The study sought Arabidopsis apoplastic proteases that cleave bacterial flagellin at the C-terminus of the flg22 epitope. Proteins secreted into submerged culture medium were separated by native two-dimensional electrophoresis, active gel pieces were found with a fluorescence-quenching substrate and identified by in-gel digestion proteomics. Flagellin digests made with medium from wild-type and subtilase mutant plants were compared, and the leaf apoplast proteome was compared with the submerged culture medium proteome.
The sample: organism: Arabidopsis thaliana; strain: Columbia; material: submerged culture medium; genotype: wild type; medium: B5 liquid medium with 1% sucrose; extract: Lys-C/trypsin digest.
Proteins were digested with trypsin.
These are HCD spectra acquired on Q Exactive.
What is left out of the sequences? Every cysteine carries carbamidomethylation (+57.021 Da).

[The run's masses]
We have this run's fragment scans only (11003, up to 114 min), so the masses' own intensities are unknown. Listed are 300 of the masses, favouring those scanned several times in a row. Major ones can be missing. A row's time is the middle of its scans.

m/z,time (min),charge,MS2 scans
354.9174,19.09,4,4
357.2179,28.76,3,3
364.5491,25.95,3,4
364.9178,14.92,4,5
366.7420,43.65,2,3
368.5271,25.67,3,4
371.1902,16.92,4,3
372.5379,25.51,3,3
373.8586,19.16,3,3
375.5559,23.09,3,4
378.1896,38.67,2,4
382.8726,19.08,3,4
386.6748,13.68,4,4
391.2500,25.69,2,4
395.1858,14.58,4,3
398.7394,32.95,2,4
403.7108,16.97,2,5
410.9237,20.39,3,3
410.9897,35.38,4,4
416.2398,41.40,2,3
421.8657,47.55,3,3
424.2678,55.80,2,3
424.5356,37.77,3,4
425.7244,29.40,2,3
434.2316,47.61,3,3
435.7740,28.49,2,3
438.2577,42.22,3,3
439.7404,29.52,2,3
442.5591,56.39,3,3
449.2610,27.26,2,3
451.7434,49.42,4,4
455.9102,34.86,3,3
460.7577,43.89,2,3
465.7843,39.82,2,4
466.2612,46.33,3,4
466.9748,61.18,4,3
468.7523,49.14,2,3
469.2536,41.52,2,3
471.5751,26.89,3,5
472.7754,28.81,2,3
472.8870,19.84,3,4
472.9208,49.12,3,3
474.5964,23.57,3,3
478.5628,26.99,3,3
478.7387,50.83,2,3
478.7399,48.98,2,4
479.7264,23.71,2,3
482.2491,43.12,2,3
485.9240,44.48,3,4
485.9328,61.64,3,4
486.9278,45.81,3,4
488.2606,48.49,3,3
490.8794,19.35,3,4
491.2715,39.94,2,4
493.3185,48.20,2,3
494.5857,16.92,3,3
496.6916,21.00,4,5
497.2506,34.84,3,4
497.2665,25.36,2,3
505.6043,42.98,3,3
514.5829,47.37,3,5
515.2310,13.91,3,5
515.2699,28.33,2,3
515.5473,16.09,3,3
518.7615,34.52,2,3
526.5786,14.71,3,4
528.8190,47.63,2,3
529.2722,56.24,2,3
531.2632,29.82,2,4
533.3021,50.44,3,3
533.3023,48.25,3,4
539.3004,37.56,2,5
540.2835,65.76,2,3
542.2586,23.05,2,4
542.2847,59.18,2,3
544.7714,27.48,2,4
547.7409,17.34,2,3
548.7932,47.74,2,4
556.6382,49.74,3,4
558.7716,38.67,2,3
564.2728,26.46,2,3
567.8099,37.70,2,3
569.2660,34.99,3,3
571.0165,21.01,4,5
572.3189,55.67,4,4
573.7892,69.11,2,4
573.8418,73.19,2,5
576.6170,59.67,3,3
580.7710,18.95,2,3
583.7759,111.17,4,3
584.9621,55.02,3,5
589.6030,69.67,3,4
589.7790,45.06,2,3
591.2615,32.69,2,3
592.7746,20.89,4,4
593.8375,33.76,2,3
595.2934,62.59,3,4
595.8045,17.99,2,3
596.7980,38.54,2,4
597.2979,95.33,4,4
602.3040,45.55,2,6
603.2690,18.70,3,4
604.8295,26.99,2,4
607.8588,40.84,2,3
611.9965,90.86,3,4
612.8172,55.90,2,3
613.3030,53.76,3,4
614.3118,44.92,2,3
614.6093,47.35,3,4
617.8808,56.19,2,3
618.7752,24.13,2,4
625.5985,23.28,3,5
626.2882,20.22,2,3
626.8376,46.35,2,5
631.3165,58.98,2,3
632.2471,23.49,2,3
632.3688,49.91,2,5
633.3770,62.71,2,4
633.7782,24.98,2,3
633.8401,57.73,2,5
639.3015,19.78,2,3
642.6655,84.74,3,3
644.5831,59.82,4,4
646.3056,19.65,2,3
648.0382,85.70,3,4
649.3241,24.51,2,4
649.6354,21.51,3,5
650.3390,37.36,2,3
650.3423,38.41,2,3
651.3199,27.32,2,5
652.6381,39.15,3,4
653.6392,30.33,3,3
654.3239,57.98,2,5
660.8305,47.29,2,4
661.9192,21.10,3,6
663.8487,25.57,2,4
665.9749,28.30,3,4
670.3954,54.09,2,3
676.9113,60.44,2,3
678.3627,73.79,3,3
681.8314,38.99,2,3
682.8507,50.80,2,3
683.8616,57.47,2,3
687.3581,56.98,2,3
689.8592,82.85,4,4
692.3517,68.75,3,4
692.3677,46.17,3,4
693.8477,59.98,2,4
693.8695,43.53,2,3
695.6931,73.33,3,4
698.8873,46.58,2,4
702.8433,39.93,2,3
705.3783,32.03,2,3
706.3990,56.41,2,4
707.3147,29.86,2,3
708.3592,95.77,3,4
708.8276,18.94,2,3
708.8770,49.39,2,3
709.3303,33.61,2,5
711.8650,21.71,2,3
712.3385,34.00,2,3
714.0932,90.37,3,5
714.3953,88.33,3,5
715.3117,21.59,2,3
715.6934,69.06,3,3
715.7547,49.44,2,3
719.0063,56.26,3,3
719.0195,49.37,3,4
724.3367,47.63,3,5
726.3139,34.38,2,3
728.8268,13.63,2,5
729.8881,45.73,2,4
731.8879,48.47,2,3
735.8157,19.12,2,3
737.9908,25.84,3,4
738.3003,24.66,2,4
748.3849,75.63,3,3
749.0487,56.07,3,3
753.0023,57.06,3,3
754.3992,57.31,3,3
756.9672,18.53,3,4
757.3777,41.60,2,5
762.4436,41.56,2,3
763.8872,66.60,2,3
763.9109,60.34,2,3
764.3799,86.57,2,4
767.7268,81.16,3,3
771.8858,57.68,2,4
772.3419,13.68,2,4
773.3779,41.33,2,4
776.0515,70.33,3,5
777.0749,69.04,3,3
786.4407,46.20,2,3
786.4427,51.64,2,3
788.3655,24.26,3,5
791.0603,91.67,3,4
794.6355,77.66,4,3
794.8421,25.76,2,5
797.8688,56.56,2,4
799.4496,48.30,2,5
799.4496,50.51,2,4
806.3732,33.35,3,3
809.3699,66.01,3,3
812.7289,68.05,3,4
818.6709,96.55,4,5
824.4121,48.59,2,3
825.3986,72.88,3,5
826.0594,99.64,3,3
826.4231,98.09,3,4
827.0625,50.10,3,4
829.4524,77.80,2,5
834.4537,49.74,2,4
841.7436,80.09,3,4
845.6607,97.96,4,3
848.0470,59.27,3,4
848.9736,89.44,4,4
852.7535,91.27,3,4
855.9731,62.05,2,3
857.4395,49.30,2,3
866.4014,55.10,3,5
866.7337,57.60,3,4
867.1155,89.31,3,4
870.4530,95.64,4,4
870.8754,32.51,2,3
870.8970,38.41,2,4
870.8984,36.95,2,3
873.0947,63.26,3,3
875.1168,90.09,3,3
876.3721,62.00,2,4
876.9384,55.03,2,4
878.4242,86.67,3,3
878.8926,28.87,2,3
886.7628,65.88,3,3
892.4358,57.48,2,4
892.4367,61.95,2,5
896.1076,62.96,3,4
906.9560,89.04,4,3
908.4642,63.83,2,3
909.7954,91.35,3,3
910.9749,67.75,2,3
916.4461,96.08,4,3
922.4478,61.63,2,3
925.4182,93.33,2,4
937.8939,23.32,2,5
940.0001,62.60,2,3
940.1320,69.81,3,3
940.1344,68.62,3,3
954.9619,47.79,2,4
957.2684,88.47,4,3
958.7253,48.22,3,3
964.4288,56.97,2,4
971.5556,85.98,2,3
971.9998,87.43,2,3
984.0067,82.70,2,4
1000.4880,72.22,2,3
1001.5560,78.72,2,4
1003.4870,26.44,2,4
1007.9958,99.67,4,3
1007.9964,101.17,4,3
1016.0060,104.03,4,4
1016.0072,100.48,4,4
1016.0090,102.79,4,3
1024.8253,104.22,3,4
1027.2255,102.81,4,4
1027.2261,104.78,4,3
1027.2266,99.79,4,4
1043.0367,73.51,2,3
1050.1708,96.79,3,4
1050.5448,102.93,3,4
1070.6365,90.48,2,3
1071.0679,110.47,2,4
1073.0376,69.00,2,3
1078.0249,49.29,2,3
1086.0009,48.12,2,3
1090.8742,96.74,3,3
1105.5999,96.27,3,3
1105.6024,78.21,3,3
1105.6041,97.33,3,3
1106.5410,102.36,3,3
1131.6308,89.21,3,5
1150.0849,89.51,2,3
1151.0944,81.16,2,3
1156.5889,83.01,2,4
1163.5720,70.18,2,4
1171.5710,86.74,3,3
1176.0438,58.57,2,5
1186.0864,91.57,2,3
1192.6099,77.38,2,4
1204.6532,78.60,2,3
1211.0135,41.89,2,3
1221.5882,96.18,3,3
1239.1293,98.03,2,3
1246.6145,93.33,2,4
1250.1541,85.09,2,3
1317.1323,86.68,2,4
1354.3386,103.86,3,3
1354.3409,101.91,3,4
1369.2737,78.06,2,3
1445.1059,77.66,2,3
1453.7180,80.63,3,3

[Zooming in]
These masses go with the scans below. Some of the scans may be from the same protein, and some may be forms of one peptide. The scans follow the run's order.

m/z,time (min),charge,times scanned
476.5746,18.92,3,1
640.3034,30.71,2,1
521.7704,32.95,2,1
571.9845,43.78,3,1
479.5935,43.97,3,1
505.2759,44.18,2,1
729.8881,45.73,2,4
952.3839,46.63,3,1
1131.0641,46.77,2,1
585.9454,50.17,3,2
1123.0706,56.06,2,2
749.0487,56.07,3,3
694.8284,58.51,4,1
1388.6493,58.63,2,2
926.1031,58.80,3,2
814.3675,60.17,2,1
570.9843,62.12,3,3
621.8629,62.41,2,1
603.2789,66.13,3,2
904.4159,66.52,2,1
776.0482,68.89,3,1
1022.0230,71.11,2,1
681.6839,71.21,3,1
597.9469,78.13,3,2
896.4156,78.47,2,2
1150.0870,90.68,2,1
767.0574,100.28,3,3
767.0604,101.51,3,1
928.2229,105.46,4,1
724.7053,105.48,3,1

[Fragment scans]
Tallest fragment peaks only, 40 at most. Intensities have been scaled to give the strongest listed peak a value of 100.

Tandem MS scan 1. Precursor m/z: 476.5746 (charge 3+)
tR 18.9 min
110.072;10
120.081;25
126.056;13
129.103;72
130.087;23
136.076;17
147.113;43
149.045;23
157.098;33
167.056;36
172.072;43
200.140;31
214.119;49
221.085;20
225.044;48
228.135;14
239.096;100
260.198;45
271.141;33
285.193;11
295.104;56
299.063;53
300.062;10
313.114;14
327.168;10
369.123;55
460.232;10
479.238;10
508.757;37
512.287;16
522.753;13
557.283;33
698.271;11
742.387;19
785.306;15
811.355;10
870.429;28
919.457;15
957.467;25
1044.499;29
Peptide call: VGNLSSGATEHDIK (confidence 0.99)
Assigned peaks:
ion	m/z
y1	147.113
y2	260.198
y4	512.287
y8	870.429
y9	957.467
y9(2+)	479.238
y10	1044.499
y10(2+)	522.753
b2	157.098
b3	271.141
y1-17	130.087
a2	129.103
immonium H	110.072

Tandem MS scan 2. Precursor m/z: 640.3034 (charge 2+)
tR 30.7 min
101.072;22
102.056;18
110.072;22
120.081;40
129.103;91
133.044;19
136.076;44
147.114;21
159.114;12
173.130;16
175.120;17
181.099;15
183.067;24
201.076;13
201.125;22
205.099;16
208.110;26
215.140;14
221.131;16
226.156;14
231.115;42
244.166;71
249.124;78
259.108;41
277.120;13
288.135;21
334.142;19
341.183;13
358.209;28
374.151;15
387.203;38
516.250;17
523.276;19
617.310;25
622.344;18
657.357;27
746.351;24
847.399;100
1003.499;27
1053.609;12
Peptide call: EFGVTECVNPK (confidence 0.99)
Assigned peaks:
ion	m/z
y1	147.114
y2	244.166
y3	358.209
y5	617.310
y6	746.351
y7	847.399
y9	1003.499
b2	277.120
b3	334.142
y1-18	129.103
y2-18	226.156
y3-17	341.183
b2-18	259.108
b5-18	516.250
a1	102.056
a2	249.124
internal VT-28	173.130
internal VT	201.125
internal FG	205.099
internal CVN	374.151
immonium F	120.081
immonium C(cam)	133.044

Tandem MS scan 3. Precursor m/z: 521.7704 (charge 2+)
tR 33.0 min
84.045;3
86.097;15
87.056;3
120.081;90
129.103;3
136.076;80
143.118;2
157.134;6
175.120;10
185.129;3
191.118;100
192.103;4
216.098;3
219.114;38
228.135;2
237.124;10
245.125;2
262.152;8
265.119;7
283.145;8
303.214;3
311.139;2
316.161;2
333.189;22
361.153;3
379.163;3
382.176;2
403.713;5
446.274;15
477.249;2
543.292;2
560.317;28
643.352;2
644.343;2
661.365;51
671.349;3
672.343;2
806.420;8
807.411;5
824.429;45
Peptide call: AFYTNLASR (confidence 0.99)
Assigned peaks:
ion	m/z
y1	175.120
y2	262.152
y3	333.189
y4	446.274
y5	560.317
y6	661.365
y7	824.429
b2	219.114
b3	382.176
y2-17	245.125
y3-17	316.161
y5-17	543.292
y6-18	643.352
y6-17	644.343
y7-18	806.420
y7-18(2+)	403.713
y8-18(2+)	477.249
a2	191.118
internal LA-28	157.134
internal LA	185.129
internal TN	216.098
internal NL	228.135
internal YT-28	237.124
internal YT	265.119
internal FY-28	283.145
internal FY	311.139
internal YTN-18	361.153
internal YTN	379.163
immonium L/I	86.097
immonium N	87.056
immonium F	120.081
immonium Y	136.076

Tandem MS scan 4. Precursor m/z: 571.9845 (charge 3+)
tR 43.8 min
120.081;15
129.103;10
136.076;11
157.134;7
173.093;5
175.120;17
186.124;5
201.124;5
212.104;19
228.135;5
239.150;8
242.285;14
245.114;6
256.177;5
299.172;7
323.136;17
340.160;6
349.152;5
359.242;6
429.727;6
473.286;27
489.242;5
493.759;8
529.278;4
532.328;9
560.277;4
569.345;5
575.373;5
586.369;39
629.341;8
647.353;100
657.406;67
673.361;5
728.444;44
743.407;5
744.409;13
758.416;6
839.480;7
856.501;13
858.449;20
Peptide call: VRLYDPNQAALNALR (confidence 0.99)
Assigned peaks:
ion	m/z
y1	175.120
y3	359.242
y4	473.286
y5	586.369
y6	657.406
y7	728.444
y8	856.501
b2	256.177
b4	532.328
b5	647.353
b6	744.409
b7	858.449
b7(2+)	429.727
b8(2+)	493.759
b9(2+)	529.278
y5-17	569.345
y8-17	839.480
b2-17	239.150
b5-18	629.341
internal PN	212.104
internal LN	228.135
internal ALN	299.172
internal PNQ	340.160
immonium Y	136.076

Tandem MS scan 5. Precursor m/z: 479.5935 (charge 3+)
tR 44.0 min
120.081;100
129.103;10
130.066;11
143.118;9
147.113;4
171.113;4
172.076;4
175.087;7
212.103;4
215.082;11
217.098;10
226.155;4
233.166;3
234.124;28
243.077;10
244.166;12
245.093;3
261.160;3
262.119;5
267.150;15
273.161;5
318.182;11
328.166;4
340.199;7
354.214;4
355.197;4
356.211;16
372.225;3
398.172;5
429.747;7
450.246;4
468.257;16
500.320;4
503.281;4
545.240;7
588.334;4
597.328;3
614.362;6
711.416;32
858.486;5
Peptide call: NFGLFFPNKQPK (confidence 0.99)
Assigned peaks:
ion	m/z
y1	147.113
y2	244.166
y3	372.225
y4	500.320
y5	614.362
y6	711.416
y6(2+)	356.211
y7	858.486
y7(2+)	429.747
y8(2+)	503.281
y10(2+)	588.334
b2	262.119
y1-18	129.103
y2-18	226.155
y3-18	354.214
y3-17	355.197
b2-17	245.093
a2	234.124
internal GL-28	143.118
internal GL	171.113
internal PN	212.103
internal LF-28	233.166
internal LF	261.160
internal FGL	318.182
internal PNK	340.199
internal PNKQ	468.257
immonium F	120.081

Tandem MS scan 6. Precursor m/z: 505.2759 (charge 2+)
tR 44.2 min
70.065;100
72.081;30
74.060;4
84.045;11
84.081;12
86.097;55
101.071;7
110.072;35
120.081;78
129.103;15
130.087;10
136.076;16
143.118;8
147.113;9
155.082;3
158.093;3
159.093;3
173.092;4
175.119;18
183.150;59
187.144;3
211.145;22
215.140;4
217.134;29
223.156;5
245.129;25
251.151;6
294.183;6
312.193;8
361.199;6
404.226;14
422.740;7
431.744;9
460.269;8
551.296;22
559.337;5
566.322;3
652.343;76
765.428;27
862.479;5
Peptide call: FPITFSAAR (confidence 0.99)
Assigned peaks:
ion	m/z
y1	175.119
y4	404.226
y5	551.296
y6	652.343
y7	765.428
y8	862.479
y8(2+)	431.744
b2	245.129
y1-17	158.093
y8-18(2+)	422.740
a2	217.134
internal PI-28	183.150
internal IT-28	187.144
internal PI	211.145
internal IT	215.140
internal PIT-18	294.183
internal PIT	312.193
immonium P	70.065
immonium T	74.060
immonium L/I	86.097
immonium F	120.081

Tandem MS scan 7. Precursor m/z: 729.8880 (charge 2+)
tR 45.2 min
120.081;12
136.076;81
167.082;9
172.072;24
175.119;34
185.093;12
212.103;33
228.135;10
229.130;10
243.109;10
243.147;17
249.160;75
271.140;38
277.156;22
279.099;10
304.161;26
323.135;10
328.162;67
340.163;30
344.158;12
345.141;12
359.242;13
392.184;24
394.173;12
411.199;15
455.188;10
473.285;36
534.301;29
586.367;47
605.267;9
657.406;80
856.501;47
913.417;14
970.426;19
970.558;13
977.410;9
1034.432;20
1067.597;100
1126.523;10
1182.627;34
Against scan 4, the neutral mass is about 255.17 Da lighter. Shared peaks include scan 4's y1, y3, y4, y5, y6 and y8. Shifted by that mass: scan 4's b4 to 277.156 (b2 here), b5 to 392.184 (b3 here).
Peptide call: LYDPNQAALNALR (confidence 0.99)
Assigned peaks:
ion	m/z
y1	175.119
y3	359.242
y4	473.285
y5	586.367
y6	657.406
y8	856.501
y9	970.558
y10	1067.597
y10(2+)	534.301
y11	1182.627
b2	277.156
b3	392.184
a2	249.160
internal PN	212.103
internal LN	228.135
internal NQ	243.109
internal QAA	271.140
internal YD	279.099
internal PNQ	340.163
internal PNQA	411.199
internal DPNQ	455.188
immonium Y	136.076

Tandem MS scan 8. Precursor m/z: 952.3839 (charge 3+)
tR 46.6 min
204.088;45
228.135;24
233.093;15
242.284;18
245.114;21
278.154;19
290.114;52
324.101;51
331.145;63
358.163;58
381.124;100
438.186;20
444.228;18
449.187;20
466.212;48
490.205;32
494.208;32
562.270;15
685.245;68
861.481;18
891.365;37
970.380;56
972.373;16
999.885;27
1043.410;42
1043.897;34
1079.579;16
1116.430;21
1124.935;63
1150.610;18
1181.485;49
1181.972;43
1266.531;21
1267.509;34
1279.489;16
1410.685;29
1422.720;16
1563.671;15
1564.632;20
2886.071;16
Peptide call: YCGLLYSGCPGERPCDGLDSCCMK (confidence 0.90)
Assigned peaks:
ion	m/z
y2	278.154
y3	438.186
y5	685.245
y8	970.380
y15(2+)	891.365
y17(2+)	999.885
y18(2+)	1043.410
y19(2+)	1124.935
y20(2+)	1181.485
y22(2+)	1266.531
b2	324.101
b3	381.124
b4	494.208
y19-17(2+)	1116.430
a4	466.212
internal CGL	331.145
internal CGLL	444.228

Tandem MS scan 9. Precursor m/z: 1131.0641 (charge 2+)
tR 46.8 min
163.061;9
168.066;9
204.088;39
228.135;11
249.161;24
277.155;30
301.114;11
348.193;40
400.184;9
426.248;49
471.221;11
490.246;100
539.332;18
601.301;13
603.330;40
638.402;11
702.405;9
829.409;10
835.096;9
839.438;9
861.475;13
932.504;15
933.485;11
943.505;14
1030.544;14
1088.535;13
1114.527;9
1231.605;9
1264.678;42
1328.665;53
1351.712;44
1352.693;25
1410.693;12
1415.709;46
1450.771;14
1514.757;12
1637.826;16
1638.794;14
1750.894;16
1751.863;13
Peptide call: YIAVGNEVSPSNGGDVVLPAM(ox)R (confidence 0.90)
Assigned peaks:
ion	m/z
y4	490.246
y5	603.330
y6	702.405
y10	1030.544
y13	1328.665
y14	1415.709
y15	1514.757
b2	277.155
b3	348.193
b9	933.485
b12	1231.605
y4-64	426.248
y5-64	539.332
y6-64	638.402
y13-64	1264.678
y15-64	1450.771
b6-17	601.301
b8-17	829.409
a2	249.161
internal AVG	228.135
internal GNE	301.114
internal VGNE	400.184

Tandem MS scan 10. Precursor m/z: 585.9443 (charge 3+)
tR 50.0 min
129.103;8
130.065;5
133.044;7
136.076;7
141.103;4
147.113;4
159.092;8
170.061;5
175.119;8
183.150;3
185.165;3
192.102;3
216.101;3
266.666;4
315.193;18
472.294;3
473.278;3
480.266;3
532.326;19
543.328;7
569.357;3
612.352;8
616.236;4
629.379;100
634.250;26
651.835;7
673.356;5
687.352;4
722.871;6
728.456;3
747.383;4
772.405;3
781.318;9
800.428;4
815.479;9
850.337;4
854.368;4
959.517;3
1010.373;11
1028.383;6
Peptide call: KCESEFCSVPPFLR (confidence 0.99)
Assigned peaks:
ion	m/z
y1	175.119
y4	532.326
y4(2+)	266.666
y5	629.379
y5(2+)	315.193
y7	815.479
b5	634.250
b6	781.318
b8	1028.383
y5-17	612.352
b5-18	616.236
b8-18	1010.373
immonium C(cam)	133.044

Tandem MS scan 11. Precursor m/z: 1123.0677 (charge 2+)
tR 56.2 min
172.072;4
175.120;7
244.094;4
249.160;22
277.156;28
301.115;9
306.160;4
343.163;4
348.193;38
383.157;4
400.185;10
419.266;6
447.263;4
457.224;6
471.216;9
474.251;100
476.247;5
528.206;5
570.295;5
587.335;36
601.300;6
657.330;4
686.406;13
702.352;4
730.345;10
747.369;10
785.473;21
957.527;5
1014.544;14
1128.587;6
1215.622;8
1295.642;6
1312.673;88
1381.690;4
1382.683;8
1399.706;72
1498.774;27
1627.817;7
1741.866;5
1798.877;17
Against scan 9, the neutral mass is about 15.99 Da lighter. The peaks in common include scan 9's b2 and b3. Moved by the same mass: that scan's y4 to 474.251, y5 to 587.335, y6 to 686.406, y10 to 1014.544, y13 to 1312.673.
Peptide call: YIAVGNEVSPSNGGDVVLPAMR (confidence 0.99)
Assigned peaks:
ion	m/z
y1	175.120
y2	306.160
y4	474.251
y5	587.335
y6	686.406
y7	785.473
y9	957.527
y10	1014.544
y11	1128.587
y12	1215.622
y13	1312.673
y14	1399.706
y15	1498.774
y16	1627.817
y17	1741.866
y18	1798.877
b2	277.156
b3	348.193
b4	447.263
b7	747.369
y4-17	457.224
y13-17	1295.642
y14-18	1381.690
y14-17	1382.683
b6-17	601.300
b7-17	730.345
a2	249.160
a4	419.266
internal GN	172.072
internal NE	244.094
internal GNE	301.115
internal NEV	343.163
internal VGNE	400.185
internal PSNGGD	528.206

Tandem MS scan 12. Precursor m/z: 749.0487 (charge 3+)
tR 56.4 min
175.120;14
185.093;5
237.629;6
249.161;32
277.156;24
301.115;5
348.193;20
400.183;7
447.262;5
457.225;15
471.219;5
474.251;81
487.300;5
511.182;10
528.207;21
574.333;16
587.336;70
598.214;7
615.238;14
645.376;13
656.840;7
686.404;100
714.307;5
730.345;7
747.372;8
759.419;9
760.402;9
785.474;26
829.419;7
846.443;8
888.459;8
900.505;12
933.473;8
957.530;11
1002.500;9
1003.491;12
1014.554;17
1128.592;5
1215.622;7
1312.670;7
The same neutral mass as scan 11, at another charge and at about the same time. Recurring here: that scan's y5, y6, y7, y9, y10, y11, y12 and y13.
Peptide call: YIAVGNEVSPSNGGDVVLPAMR (confidence 0.99)
Assigned peaks:
ion	m/z
y1	175.120
y4	474.251
y4(2+)	237.629
y5	587.336
y6	686.404
y7	785.474
y8	900.505
y9	957.530
y10	1014.554
y11	1128.592
y12	1215.622
y13	1312.670
y13(2+)	656.840
b2	277.156
b3	348.193
b4	447.262
b7	747.372
b8	846.443
b9	933.473
y4-17	457.225
b7-17	730.345
b8-17	829.419
a2	249.161
internal SP	185.093
internal GNE	301.115
internal VGNE	400.183
internal PSNGGD	528.207

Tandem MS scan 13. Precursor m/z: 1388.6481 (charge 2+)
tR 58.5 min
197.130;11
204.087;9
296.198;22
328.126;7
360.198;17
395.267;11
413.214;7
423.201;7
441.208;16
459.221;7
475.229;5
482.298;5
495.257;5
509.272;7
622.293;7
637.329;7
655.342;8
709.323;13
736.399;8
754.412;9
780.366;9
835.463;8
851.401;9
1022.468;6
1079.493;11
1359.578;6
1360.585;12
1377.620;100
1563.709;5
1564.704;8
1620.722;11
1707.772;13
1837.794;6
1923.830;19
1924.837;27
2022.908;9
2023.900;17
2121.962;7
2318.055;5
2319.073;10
Peptide call: SGGGSLPVVVSESGWPSNGGNAASFDNAR (confidence 0.99)
Assigned peaks:
ion	m/z
y3	360.198
y4	475.229
y5	622.293
y6	709.323
y7	780.366
y8	851.401
y10	1022.468
y11	1079.493
y14	1377.620
y15	1563.709
y16	1620.722
y17	1707.772
y19	1923.830
y20	2022.908
y21	2121.962
y23	2318.055
b6	459.221
b8	655.342
b9	754.412
y14-17	1360.585
b5-18	328.126
b6-18	441.208
b8-18	637.329
b9-18	736.399
b10-18	835.463
internal PV	197.130
internal PVV	296.198
internal PVVV	395.267
internal PVVVS	482.298
y15 isotope	1564.704
y19 isotope	1924.837
y20 isotope	2023.900
y23 isotope	2319.073

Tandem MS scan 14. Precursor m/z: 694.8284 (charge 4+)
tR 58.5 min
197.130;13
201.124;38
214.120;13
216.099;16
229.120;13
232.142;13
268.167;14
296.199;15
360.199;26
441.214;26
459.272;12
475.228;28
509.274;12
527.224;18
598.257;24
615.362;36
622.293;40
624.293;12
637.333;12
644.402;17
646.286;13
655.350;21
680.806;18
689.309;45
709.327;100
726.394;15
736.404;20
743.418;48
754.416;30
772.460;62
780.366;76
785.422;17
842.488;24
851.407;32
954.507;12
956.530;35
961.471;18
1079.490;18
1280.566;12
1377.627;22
The same neutral mass as scan 13, at another charge and at about the same time. Shared peaks include that scan's y3, y4, y5, y6, y7, y8, y11 and y14.
Peptide call: SGGGSLPVVVSESGWPSNGGNAASFDNAR (confidence 0.90)
Assigned peaks:
ion	m/z
y3	360.199
y4	475.228
y5	622.293
y6	709.327
y7	780.366
y8	851.407
y11	1079.490
y13	1280.566
y14	1377.627
y14(2+)	689.309
b8	655.350
b9	754.416
y14-17(2+)	680.806
b6-18	441.214
b8-18	637.333
b9-18	736.404
internal PV	197.130
internal SL	201.124
internal PVV	296.199
internal PSNGGN	527.224

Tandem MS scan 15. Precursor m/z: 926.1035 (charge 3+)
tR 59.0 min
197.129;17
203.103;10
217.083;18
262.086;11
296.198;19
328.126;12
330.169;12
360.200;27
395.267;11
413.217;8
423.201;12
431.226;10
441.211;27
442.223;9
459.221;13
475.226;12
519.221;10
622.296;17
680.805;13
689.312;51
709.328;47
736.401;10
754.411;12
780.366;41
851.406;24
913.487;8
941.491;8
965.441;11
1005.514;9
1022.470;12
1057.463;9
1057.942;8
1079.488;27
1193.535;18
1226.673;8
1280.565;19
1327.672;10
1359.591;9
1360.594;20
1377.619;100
Same neutral mass as scan 14, at another charge and at about the same time. Shared peaks include that scan's y5, y6, y7, y8, y11, y13, y14 and y14(2+).
Peptide call: SGGGSLPVVVSESGWPSNGGNAASFDNAR (confidence 0.99)
Assigned peaks:
ion	m/z
y3	360.200
y4	475.226
y5	622.296
y6	709.328
y7	780.366
y8	851.406
y9	965.441
y10	1022.470
y11	1079.488
y12	1193.535
y13	1280.565
y14	1377.619
y14(2+)	689.312
b6	459.221
b9	754.411
y14-17	1360.594
y14-17(2+)	680.805
b5-18	328.126
b6-18	441.211
b9-18	736.401
a6	431.226
internal PV	197.129
internal SE	217.083
internal PVV	296.198
internal PVVV	395.267

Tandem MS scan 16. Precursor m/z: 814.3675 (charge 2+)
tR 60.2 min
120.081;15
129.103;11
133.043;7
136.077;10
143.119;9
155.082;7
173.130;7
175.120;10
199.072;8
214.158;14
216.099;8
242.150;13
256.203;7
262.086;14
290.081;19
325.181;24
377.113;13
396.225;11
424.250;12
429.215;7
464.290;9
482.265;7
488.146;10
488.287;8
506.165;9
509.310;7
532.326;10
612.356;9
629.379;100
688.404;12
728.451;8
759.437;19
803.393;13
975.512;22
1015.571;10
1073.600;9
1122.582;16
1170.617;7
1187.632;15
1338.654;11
Compared with scan 10, this peptide measures about 128.09 Da lighter. Shared peaks include scan 10's y1, y4 and y5.
Peptide call: CESEFCSVPPFLR (confidence 0.99)
Assigned peaks:
ion	m/z
y1	175.120
y4	532.326
y5	629.379
y6	728.451
y8	975.512
y9	1122.582
y11	1338.654
b2	290.081
b3	377.113
y5-17	612.356
b4-18	488.146
a1	133.043
a2	262.086
immonium F	120.081

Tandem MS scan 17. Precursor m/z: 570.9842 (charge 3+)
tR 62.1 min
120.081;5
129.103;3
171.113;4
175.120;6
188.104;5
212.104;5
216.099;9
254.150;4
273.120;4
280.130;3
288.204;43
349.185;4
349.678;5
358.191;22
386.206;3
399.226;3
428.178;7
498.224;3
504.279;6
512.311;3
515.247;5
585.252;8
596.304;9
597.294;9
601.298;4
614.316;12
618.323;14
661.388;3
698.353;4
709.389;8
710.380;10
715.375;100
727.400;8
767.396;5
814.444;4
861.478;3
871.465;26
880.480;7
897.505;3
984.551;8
Peptide call: NTGIEVIIGVPNTDLR (confidence 0.99)
Assigned peaks:
ion	m/z
y1	175.120
y2	288.204
y4	504.279
y5	618.323
y6	715.375
y6(2+)	358.191
y7	814.444
y8	871.465
y9	984.551
b2	216.099
b3	273.120
b4	386.206
b5	515.247
b6	614.316
b7	727.400
b9	897.505
y5-17	601.298
y6-17	698.353
y6-18(2+)	349.185
y6-17(2+)	349.678
b5-17	498.224
b6-18	596.304
b6-17	597.294
b7-18	709.389
b7-17	710.380
b9-17	880.480
a2	188.104
internal GI	171.113
internal PN	212.104
internal GVP	254.150
internal GIEV	399.226
internal PNTD	428.178

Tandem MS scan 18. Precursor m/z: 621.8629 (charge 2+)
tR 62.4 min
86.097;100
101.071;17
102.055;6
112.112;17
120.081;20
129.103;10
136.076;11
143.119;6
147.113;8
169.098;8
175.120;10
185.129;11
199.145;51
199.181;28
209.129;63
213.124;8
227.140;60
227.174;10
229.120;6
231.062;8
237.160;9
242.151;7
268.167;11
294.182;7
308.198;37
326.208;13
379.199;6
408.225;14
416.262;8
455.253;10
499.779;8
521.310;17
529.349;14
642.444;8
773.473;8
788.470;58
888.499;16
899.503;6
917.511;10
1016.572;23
Peptide call: ILQDMILQLR (confidence 0.99)
Assigned peaks:
ion	m/z
y1	175.120
y3	416.262
y4	529.349
y6	773.473
y7	888.499
y8	1016.572
b2	227.174
y8-18(2+)	499.779
a2	199.181
immonium L/I	86.097
immonium Q	101.071

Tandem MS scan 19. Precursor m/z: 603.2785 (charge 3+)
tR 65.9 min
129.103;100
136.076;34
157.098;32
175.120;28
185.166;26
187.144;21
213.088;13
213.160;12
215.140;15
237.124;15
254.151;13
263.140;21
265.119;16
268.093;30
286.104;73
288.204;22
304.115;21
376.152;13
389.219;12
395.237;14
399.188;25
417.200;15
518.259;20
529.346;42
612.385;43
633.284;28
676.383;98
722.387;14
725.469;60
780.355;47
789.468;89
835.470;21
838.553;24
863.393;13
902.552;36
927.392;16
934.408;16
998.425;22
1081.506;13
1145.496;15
Peptide call: GVETYLFAM(ox)FDENQK (confidence 0.99)
Assigned peaks:
ion	m/z
y3	389.219
y4	518.259
y5	633.284
y6	780.355
y7	927.392
y8	998.425
y9	1145.496
b2	157.098
y7-64	863.393
y9-64	1081.506
a2	129.103
immonium Y	136.076

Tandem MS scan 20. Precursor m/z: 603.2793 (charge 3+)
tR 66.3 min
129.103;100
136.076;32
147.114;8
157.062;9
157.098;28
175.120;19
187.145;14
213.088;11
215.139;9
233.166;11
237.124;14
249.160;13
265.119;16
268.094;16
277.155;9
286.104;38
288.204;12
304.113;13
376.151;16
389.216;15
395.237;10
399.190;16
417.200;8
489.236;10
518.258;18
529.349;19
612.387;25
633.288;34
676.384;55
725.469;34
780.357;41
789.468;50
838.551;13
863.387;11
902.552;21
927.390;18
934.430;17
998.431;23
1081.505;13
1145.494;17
The same precursor as scan 19 and at about the same time. Shared peaks include that scan's b2, y3, y4, y5, y6, y7, y8 and y9.
Peptide call: GVETYLFAM(ox)FDENQK (confidence 0.99)
Assigned peaks:
ion	m/z
y1	147.114
y3	389.216
y4	518.258
y5	633.288
y6	780.357
y7	927.390
y8	998.431
y9	1145.494
b2	157.098
y7-64	863.387
y8-64	934.430
y9-64	1081.505
a2	129.103
immonium Y	136.076

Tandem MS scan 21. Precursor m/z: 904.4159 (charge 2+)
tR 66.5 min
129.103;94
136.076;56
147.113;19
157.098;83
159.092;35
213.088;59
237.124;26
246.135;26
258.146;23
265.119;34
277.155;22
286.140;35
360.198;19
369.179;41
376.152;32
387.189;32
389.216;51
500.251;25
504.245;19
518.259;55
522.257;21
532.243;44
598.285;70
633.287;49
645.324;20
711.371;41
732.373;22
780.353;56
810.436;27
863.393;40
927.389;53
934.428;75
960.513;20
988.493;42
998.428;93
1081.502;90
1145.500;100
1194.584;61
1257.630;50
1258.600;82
Same neutral mass as scan 20, at another charge and at about the same time. The peaks in common include that scan's y1, y3, y4, y5, y6, y7, y8 and y9.
Peptide call: GVETYLFAM(ox)FDENQK (confidence 0.99)
Assigned peaks:
ion	m/z
y1	147.113
y3	389.216
y4	518.259
y5	633.287
y6	780.353
y7	927.389
y8	998.428
y9	1145.500
b2	157.098
b3	286.140
b4	387.189
y4-18	500.251
y7-64	863.393
y8-64	934.428
y9-64	1081.502
y10-64	1194.584
b4-18	369.179
b5-18	532.243
b6-18	645.324
a2	129.103
a3	258.146
internal TY-28	237.124
internal TY	265.119
internal YL	277.155
immonium Y	136.076

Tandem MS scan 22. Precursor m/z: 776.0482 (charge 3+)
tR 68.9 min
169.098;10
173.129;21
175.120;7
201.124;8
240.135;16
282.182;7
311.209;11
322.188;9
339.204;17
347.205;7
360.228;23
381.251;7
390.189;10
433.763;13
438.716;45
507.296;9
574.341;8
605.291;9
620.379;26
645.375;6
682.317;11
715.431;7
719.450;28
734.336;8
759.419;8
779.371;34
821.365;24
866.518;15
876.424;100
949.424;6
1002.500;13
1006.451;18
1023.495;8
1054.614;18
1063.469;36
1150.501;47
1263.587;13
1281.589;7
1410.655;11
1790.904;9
Peptide call: VSTAIDMTLIGNSFPPSSGEFR (confidence 0.90)
Assigned peaks:
ion	m/z
y1	175.120
y2	322.188
y6	682.317
y7	779.371
y7(2+)	390.189
y8	876.424
y8(2+)	438.716
y9	1023.495
y12	1281.589
y12-18	1263.587
b2-18	169.098

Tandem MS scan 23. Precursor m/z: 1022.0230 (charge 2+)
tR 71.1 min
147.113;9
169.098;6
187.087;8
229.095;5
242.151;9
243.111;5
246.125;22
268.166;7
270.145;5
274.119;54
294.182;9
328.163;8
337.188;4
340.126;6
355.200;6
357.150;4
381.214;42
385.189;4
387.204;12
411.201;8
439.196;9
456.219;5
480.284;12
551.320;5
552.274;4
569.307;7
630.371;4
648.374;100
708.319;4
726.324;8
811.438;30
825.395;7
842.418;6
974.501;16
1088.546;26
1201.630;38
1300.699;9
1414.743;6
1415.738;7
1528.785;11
Peptide call: SWLQNNVLNYYPAVSFK (confidence 0.99)
Assigned peaks:
ion	m/z
y1	147.113
y2	294.182
y3	381.214
y4	480.284
y5	551.320
y6	648.374
y7	811.438
y8	974.501
y9	1088.546
y10	1201.630
y11	1300.699
y12	1414.743
y13	1528.785
b2	274.119
b3	387.204
b7	842.418
b6-17	726.324
b7-17	825.395
a2	246.125
internal PA	169.098
internal NN	229.095
internal LQ	242.151
internal QN	243.111
internal PAV	268.166
internal NNV	328.163
internal PAVS	355.200
internal QNN	357.150
internal QNNV	456.219
y12 isotope	1415.738

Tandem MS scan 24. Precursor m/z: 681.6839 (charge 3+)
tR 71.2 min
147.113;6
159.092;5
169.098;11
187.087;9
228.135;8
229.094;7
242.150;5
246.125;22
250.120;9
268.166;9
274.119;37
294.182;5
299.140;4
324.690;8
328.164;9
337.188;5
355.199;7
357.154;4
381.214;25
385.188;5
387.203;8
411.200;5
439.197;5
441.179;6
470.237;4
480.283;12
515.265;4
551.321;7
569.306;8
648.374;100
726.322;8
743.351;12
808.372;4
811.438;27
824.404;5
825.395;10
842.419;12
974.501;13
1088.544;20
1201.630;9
Same neutral mass as scan 23, in a different charge state and at about the same time. The peaks in common include that scan's y3, y4, y5, y6, y7, y8, y9 and y10.
Peptide call: SWLQNNVLNYYPAVSFK (confidence 0.99)
Assigned peaks:
ion	m/z
y1	147.113
y2	294.182
y3	381.214
y4	480.283
y5	551.321
y6	648.374
y6(2+)	324.690
y7	811.438
y8	974.501
y9	1088.544
y10	1201.630
b2	274.119
b3	387.203
b4	515.265
b6	743.351
b7	842.419
b6-17	726.322
b7-18	824.404
b7-17	825.395
a2	246.125
internal PA	169.098
internal LN	228.135
internal NN	229.094
internal LQ	242.150
internal PAV	268.166
internal NNV	328.164
internal PAVS	355.199
internal QNN	357.154
internal NYY	441.179
internal LQNN	470.237
immonium W	159.092

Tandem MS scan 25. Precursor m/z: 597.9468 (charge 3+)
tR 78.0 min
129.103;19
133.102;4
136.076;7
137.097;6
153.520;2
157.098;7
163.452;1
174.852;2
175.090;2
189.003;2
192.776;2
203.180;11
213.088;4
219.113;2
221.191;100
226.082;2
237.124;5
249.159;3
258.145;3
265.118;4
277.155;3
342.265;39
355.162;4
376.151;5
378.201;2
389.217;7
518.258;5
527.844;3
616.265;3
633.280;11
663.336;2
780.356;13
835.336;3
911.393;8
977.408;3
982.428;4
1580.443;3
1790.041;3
Compared with scan 19, the neutral mass is about 16.00 Da lighter. Shared peaks include scan 19's b2, y3, y4, y5 and y6. Moved by the same mass: that scan's y7 to 911.393, y8 to 982.428.
Peptide call: GVETYLFAMFDENQK (confidence 0.99)
Assigned peaks:
ion	m/z
y3	389.217
y4	518.258
y5	633.280
y6	780.356
y7	911.393
y8	982.428
b2	157.098
b6	663.336
y5-17	616.265
a2	129.103
a3	258.145
internal TYL	378.201
immonium Y	136.076

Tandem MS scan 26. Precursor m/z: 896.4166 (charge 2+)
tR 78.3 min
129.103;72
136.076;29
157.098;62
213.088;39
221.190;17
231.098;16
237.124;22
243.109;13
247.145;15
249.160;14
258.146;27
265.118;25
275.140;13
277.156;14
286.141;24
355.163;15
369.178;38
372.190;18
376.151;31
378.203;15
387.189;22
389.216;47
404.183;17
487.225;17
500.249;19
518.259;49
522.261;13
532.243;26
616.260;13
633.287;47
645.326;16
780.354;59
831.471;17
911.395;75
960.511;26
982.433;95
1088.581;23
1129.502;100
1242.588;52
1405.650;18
The same neutral mass as scan 25, in a different charge state and at about the same time. The peaks in common include that scan's b2, y3, y4, y5, y6, y7 and y8.
Peptide call: GVETYLFAMFDENQK (confidence 0.99)
Assigned peaks:
ion	m/z
y3	389.216
y4	518.259
y5	633.287
y6	780.354
y7	911.395
y8	982.433
y9	1129.502
y10	1242.588
y11	1405.650
b2	157.098
b3	286.141
b4	387.189
y3-17	372.190
y4-18	500.249
y5-17	616.260
b4-18	369.178
b5-18	532.243
b6-18	645.326
a2	129.103
a3	258.146
internal ET-18	213.088
internal ET	231.098
internal TY-28	237.124
internal NQ	243.109
internal YL-28	249.160
internal TY	265.118
internal YL	277.156
internal TYL	378.203
immonium Y	136.076

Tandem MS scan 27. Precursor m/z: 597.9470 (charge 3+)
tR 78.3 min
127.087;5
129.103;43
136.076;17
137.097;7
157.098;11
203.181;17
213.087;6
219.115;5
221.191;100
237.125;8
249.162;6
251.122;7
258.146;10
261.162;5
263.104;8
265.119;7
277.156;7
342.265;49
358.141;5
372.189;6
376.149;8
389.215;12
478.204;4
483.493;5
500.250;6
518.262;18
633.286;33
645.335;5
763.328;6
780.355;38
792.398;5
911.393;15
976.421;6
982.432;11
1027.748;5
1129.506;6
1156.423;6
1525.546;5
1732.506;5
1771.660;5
Same neutral mass as scan 26, at another charge and at about the same time. Shared peaks include that scan's b2, y3, y4, y5, y6, y7, y8 and y9.
Peptide call: GVETYLFAMFDENQK (confidence 0.99)
Assigned peaks:
ion	m/z
y3	389.215
y4	518.262
y5	633.286
y6	780.355
y7	911.393
y8	982.432
y9	1129.506
b2	157.098
y3-17	372.189
y4-18	500.250
y4-17(2+)	251.122
y6-17	763.328
b7-18	792.398
a2	129.103
a3	258.146
internal FA	219.115
internal TY-28	237.125
internal YL-28	249.162
internal LF	261.162
internal FD	263.104
internal TY	265.119
internal YL	277.156
immonium Y	136.076

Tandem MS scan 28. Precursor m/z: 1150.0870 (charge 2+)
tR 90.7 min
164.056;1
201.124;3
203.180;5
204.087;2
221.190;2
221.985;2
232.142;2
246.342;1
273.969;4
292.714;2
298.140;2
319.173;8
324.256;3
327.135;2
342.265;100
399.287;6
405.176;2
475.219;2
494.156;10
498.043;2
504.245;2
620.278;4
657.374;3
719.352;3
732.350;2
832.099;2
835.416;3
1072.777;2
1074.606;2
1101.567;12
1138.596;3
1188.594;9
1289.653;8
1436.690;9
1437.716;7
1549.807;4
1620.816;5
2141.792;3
Peptide call: DISLSYALFTSPSVVVWDGSR (confidence 0.90)
Assigned peaks:
ion	m/z
y3	319.173
y5	620.278
y6	719.352
y10	1101.567
y11	1188.594
y12	1289.653
y13	1436.690
y14	1549.807
y15	1620.816
b3-18	298.140
b7-18	732.350
a2	201.124

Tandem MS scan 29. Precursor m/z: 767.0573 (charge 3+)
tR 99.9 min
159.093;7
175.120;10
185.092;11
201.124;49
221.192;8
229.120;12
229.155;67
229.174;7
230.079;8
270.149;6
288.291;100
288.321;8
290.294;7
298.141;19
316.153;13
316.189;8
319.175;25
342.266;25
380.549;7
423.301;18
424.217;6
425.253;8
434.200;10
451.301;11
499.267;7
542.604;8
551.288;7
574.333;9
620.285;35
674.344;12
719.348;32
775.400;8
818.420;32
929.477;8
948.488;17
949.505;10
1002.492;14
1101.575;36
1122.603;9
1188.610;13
The same neutral mass as scan 28, in a different charge state, but 9 min later. Shared peaks include scan 28's y3, y5, y6, y10 and y11.
Peptide call: DISLSYALFTSPSVVVWDGSR (confidence 0.99)
Assigned peaks:
ion	m/z
y1	175.120
y3	319.175
y4	434.200
y5	620.285
y6	719.348
y7	818.420
y10	1101.575
y10(2+)	551.288
y11	1188.610
b2	229.120
b3	316.153
b3-18	298.141
a2	201.124
internal SP	185.092
immonium W	159.093

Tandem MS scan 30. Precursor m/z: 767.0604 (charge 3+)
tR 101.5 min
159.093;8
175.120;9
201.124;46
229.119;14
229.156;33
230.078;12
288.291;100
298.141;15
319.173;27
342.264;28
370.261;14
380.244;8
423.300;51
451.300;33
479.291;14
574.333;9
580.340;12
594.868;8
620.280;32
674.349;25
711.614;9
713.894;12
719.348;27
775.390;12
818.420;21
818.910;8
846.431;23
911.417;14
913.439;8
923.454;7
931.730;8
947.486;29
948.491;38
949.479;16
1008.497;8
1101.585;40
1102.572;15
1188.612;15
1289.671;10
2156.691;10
Same neutral mass as scan 28, at another charge, but 11 min later. Shared peaks include that scan's y3, y5, y6, y10, y11 and y12.
Peptide call: DISLSYALFTSPSVVVWDGSR (confidence 0.99)
Assigned peaks:
ion	m/z
y1	175.120
y3	319.173
y5	620.280
y6	719.348
y7	818.420
y10	1101.585
y11	1188.612
y12	1289.671
b2	229.119
b3-18	298.141
a2	201.124
immonium W	159.093

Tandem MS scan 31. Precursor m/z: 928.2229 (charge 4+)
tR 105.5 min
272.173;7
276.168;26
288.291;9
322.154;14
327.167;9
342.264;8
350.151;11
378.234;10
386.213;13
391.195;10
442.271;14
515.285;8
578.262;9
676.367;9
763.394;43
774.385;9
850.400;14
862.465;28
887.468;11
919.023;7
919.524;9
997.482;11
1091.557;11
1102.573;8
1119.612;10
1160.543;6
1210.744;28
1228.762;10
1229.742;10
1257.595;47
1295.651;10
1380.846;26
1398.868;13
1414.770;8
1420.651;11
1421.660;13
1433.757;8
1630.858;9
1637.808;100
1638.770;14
Peptide call: WYIDPVIGFLTSTNSALLANIYPYFSYVDNPR (confidence 0.90)
Assigned peaks:
ion	m/z
y2	272.173
y3	386.213
y7	850.400
y8	997.482
y9	1160.543
y10	1257.595
y11	1420.651
b2	350.151
b4	578.262
b6	774.385
b7	887.468
b9	1091.557
a2	322.154
y11 isotope	1421.660

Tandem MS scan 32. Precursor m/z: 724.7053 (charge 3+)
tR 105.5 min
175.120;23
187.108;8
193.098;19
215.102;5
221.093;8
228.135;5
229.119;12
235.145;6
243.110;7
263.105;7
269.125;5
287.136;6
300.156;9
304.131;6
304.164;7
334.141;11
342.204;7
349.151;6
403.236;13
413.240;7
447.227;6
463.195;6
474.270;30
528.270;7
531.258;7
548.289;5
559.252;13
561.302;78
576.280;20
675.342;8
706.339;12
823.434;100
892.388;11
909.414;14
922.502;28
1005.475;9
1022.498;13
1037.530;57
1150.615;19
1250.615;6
Peptide call: GYQNLFDALLDVVYSAVER (confidence 0.99)
Assigned peaks:
ion	m/z
y1	175.120
y2	304.164
y3	403.236
y4	474.270
y5	561.302
y7	823.434
y8	922.502
y9	1037.530
y10	1150.615
b2	221.093
b3	349.151
b4	463.195
b5	576.280
b8	909.414
b9	1022.498
b11	1250.615
y2-17	287.136
b5-17	559.252
b8-17	892.388
b9-17	1005.475
a2	193.098
a5	548.289
internal DV-28	187.108
internal DV	215.102
internal NL	228.135
internal LD	229.119
internal QN	243.110
internal FD	263.105
internal DAL	300.156
internal FDA	334.141
internal LLD	342.204
internal DALL	413.240
internal LFDA	447.227

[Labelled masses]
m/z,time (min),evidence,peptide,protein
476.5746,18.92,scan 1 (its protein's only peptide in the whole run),VGNLSSGATEHDIK,BPA1 (rests on one peptide)
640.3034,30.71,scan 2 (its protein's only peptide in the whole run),EFGVTECVNPK,ADH1 (rests on one peptide)
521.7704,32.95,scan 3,AFYTNLASR,At4g16260
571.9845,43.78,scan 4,VRLYDPNQAALNALR,At4g16260
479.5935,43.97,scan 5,NFGLFFPNKQPK,At4g16260
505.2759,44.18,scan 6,FPITFSAAR,At4g16260
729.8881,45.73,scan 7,LYDPNQAALNALR,At4g16260
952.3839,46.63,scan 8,YCGLLYSGCPGERPCDGLDSCCMK,PLA2-ALPHA
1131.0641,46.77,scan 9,YIAVGNEVSPSNGGDVVLPAM(ox)R,At4g16260
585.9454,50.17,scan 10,KCESEFCSVPPFLR,PLA2-ALPHA
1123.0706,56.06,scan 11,YIAVGNEVSPSNGGDVVLPAMR,At4g16260
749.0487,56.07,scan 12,YIAVGNEVSPSNGGDVVLPAMR,At4g16260
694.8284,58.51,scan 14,SGGGSLPVVVSESGWPSNGGNAASFDNAR,At4g16260
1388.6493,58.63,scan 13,SGGGSLPVVVSESGWPSNGGNAASFDNAR,At4g16260
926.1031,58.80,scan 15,SGGGSLPVVVSESGWPSNGGNAASFDNAR,At4g16260
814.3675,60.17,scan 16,CESEFCSVPPFLR,PLA2-ALPHA
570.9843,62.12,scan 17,NTGIEVIIGVPNTDLR,At4g16260
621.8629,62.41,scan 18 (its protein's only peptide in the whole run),ILQDMILQLR,CAR8 (rests on one peptide)
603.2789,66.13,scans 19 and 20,GVETYLFAM(ox)FDENQK,At4g16260
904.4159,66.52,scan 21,GVETYLFAM(ox)FDENQK,At4g16260
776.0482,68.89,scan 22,VSTAIDMTLIGNSFPPSSGEFR,At4g16260
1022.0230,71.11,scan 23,SWLQNNVLNYYPAVSFK,At4g16260
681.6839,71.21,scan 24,SWLQNNVLNYYPAVSFK,At4g16260
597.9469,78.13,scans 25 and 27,GVETYLFAMFDENQK,At4g16260
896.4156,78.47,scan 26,GVETYLFAMFDENQK,At4g16260
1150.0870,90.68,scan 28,DISLSYALFTSPSVVVWDGSR,At4g16260
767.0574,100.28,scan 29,DISLSYALFTSPSVVVWDGSR,At4g16260
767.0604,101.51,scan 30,DISLSYALFTSPSVVVWDGSR,At4g16260
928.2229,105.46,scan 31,WYIDPVIGFLTSTNSALLANIYPYFSYVDNPR,At4g16260
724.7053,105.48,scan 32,GYQNLFDALLDVVYSAVER,At4g16260

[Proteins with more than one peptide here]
- Scans 3, 4, 5, 6, 7, 9, 11, 12, 13, 14, 15, 17, 19, 20, 21, 22, 23, 24, 25, 26, 27, 28, 29, 30, 31 and 32: 14 peptides of Probable glucan endo-1,3-beta-glucosidase At4g16260 (At4g16260, Q8VZJ2, Arabidopsis thaliana). These scans cover residues 53-83, 93-131, 148-169, 174-283, 297-311 and 318-338 of its 344 residues.
- Scans 8, 10 and 16: 3 peptides of Phospholipase A2-alpha (PLA2-ALPHA, Q8S8N6, Arabidopsis thaliana). These scans cover residues 41-54 and 58-81 of its 148 residues.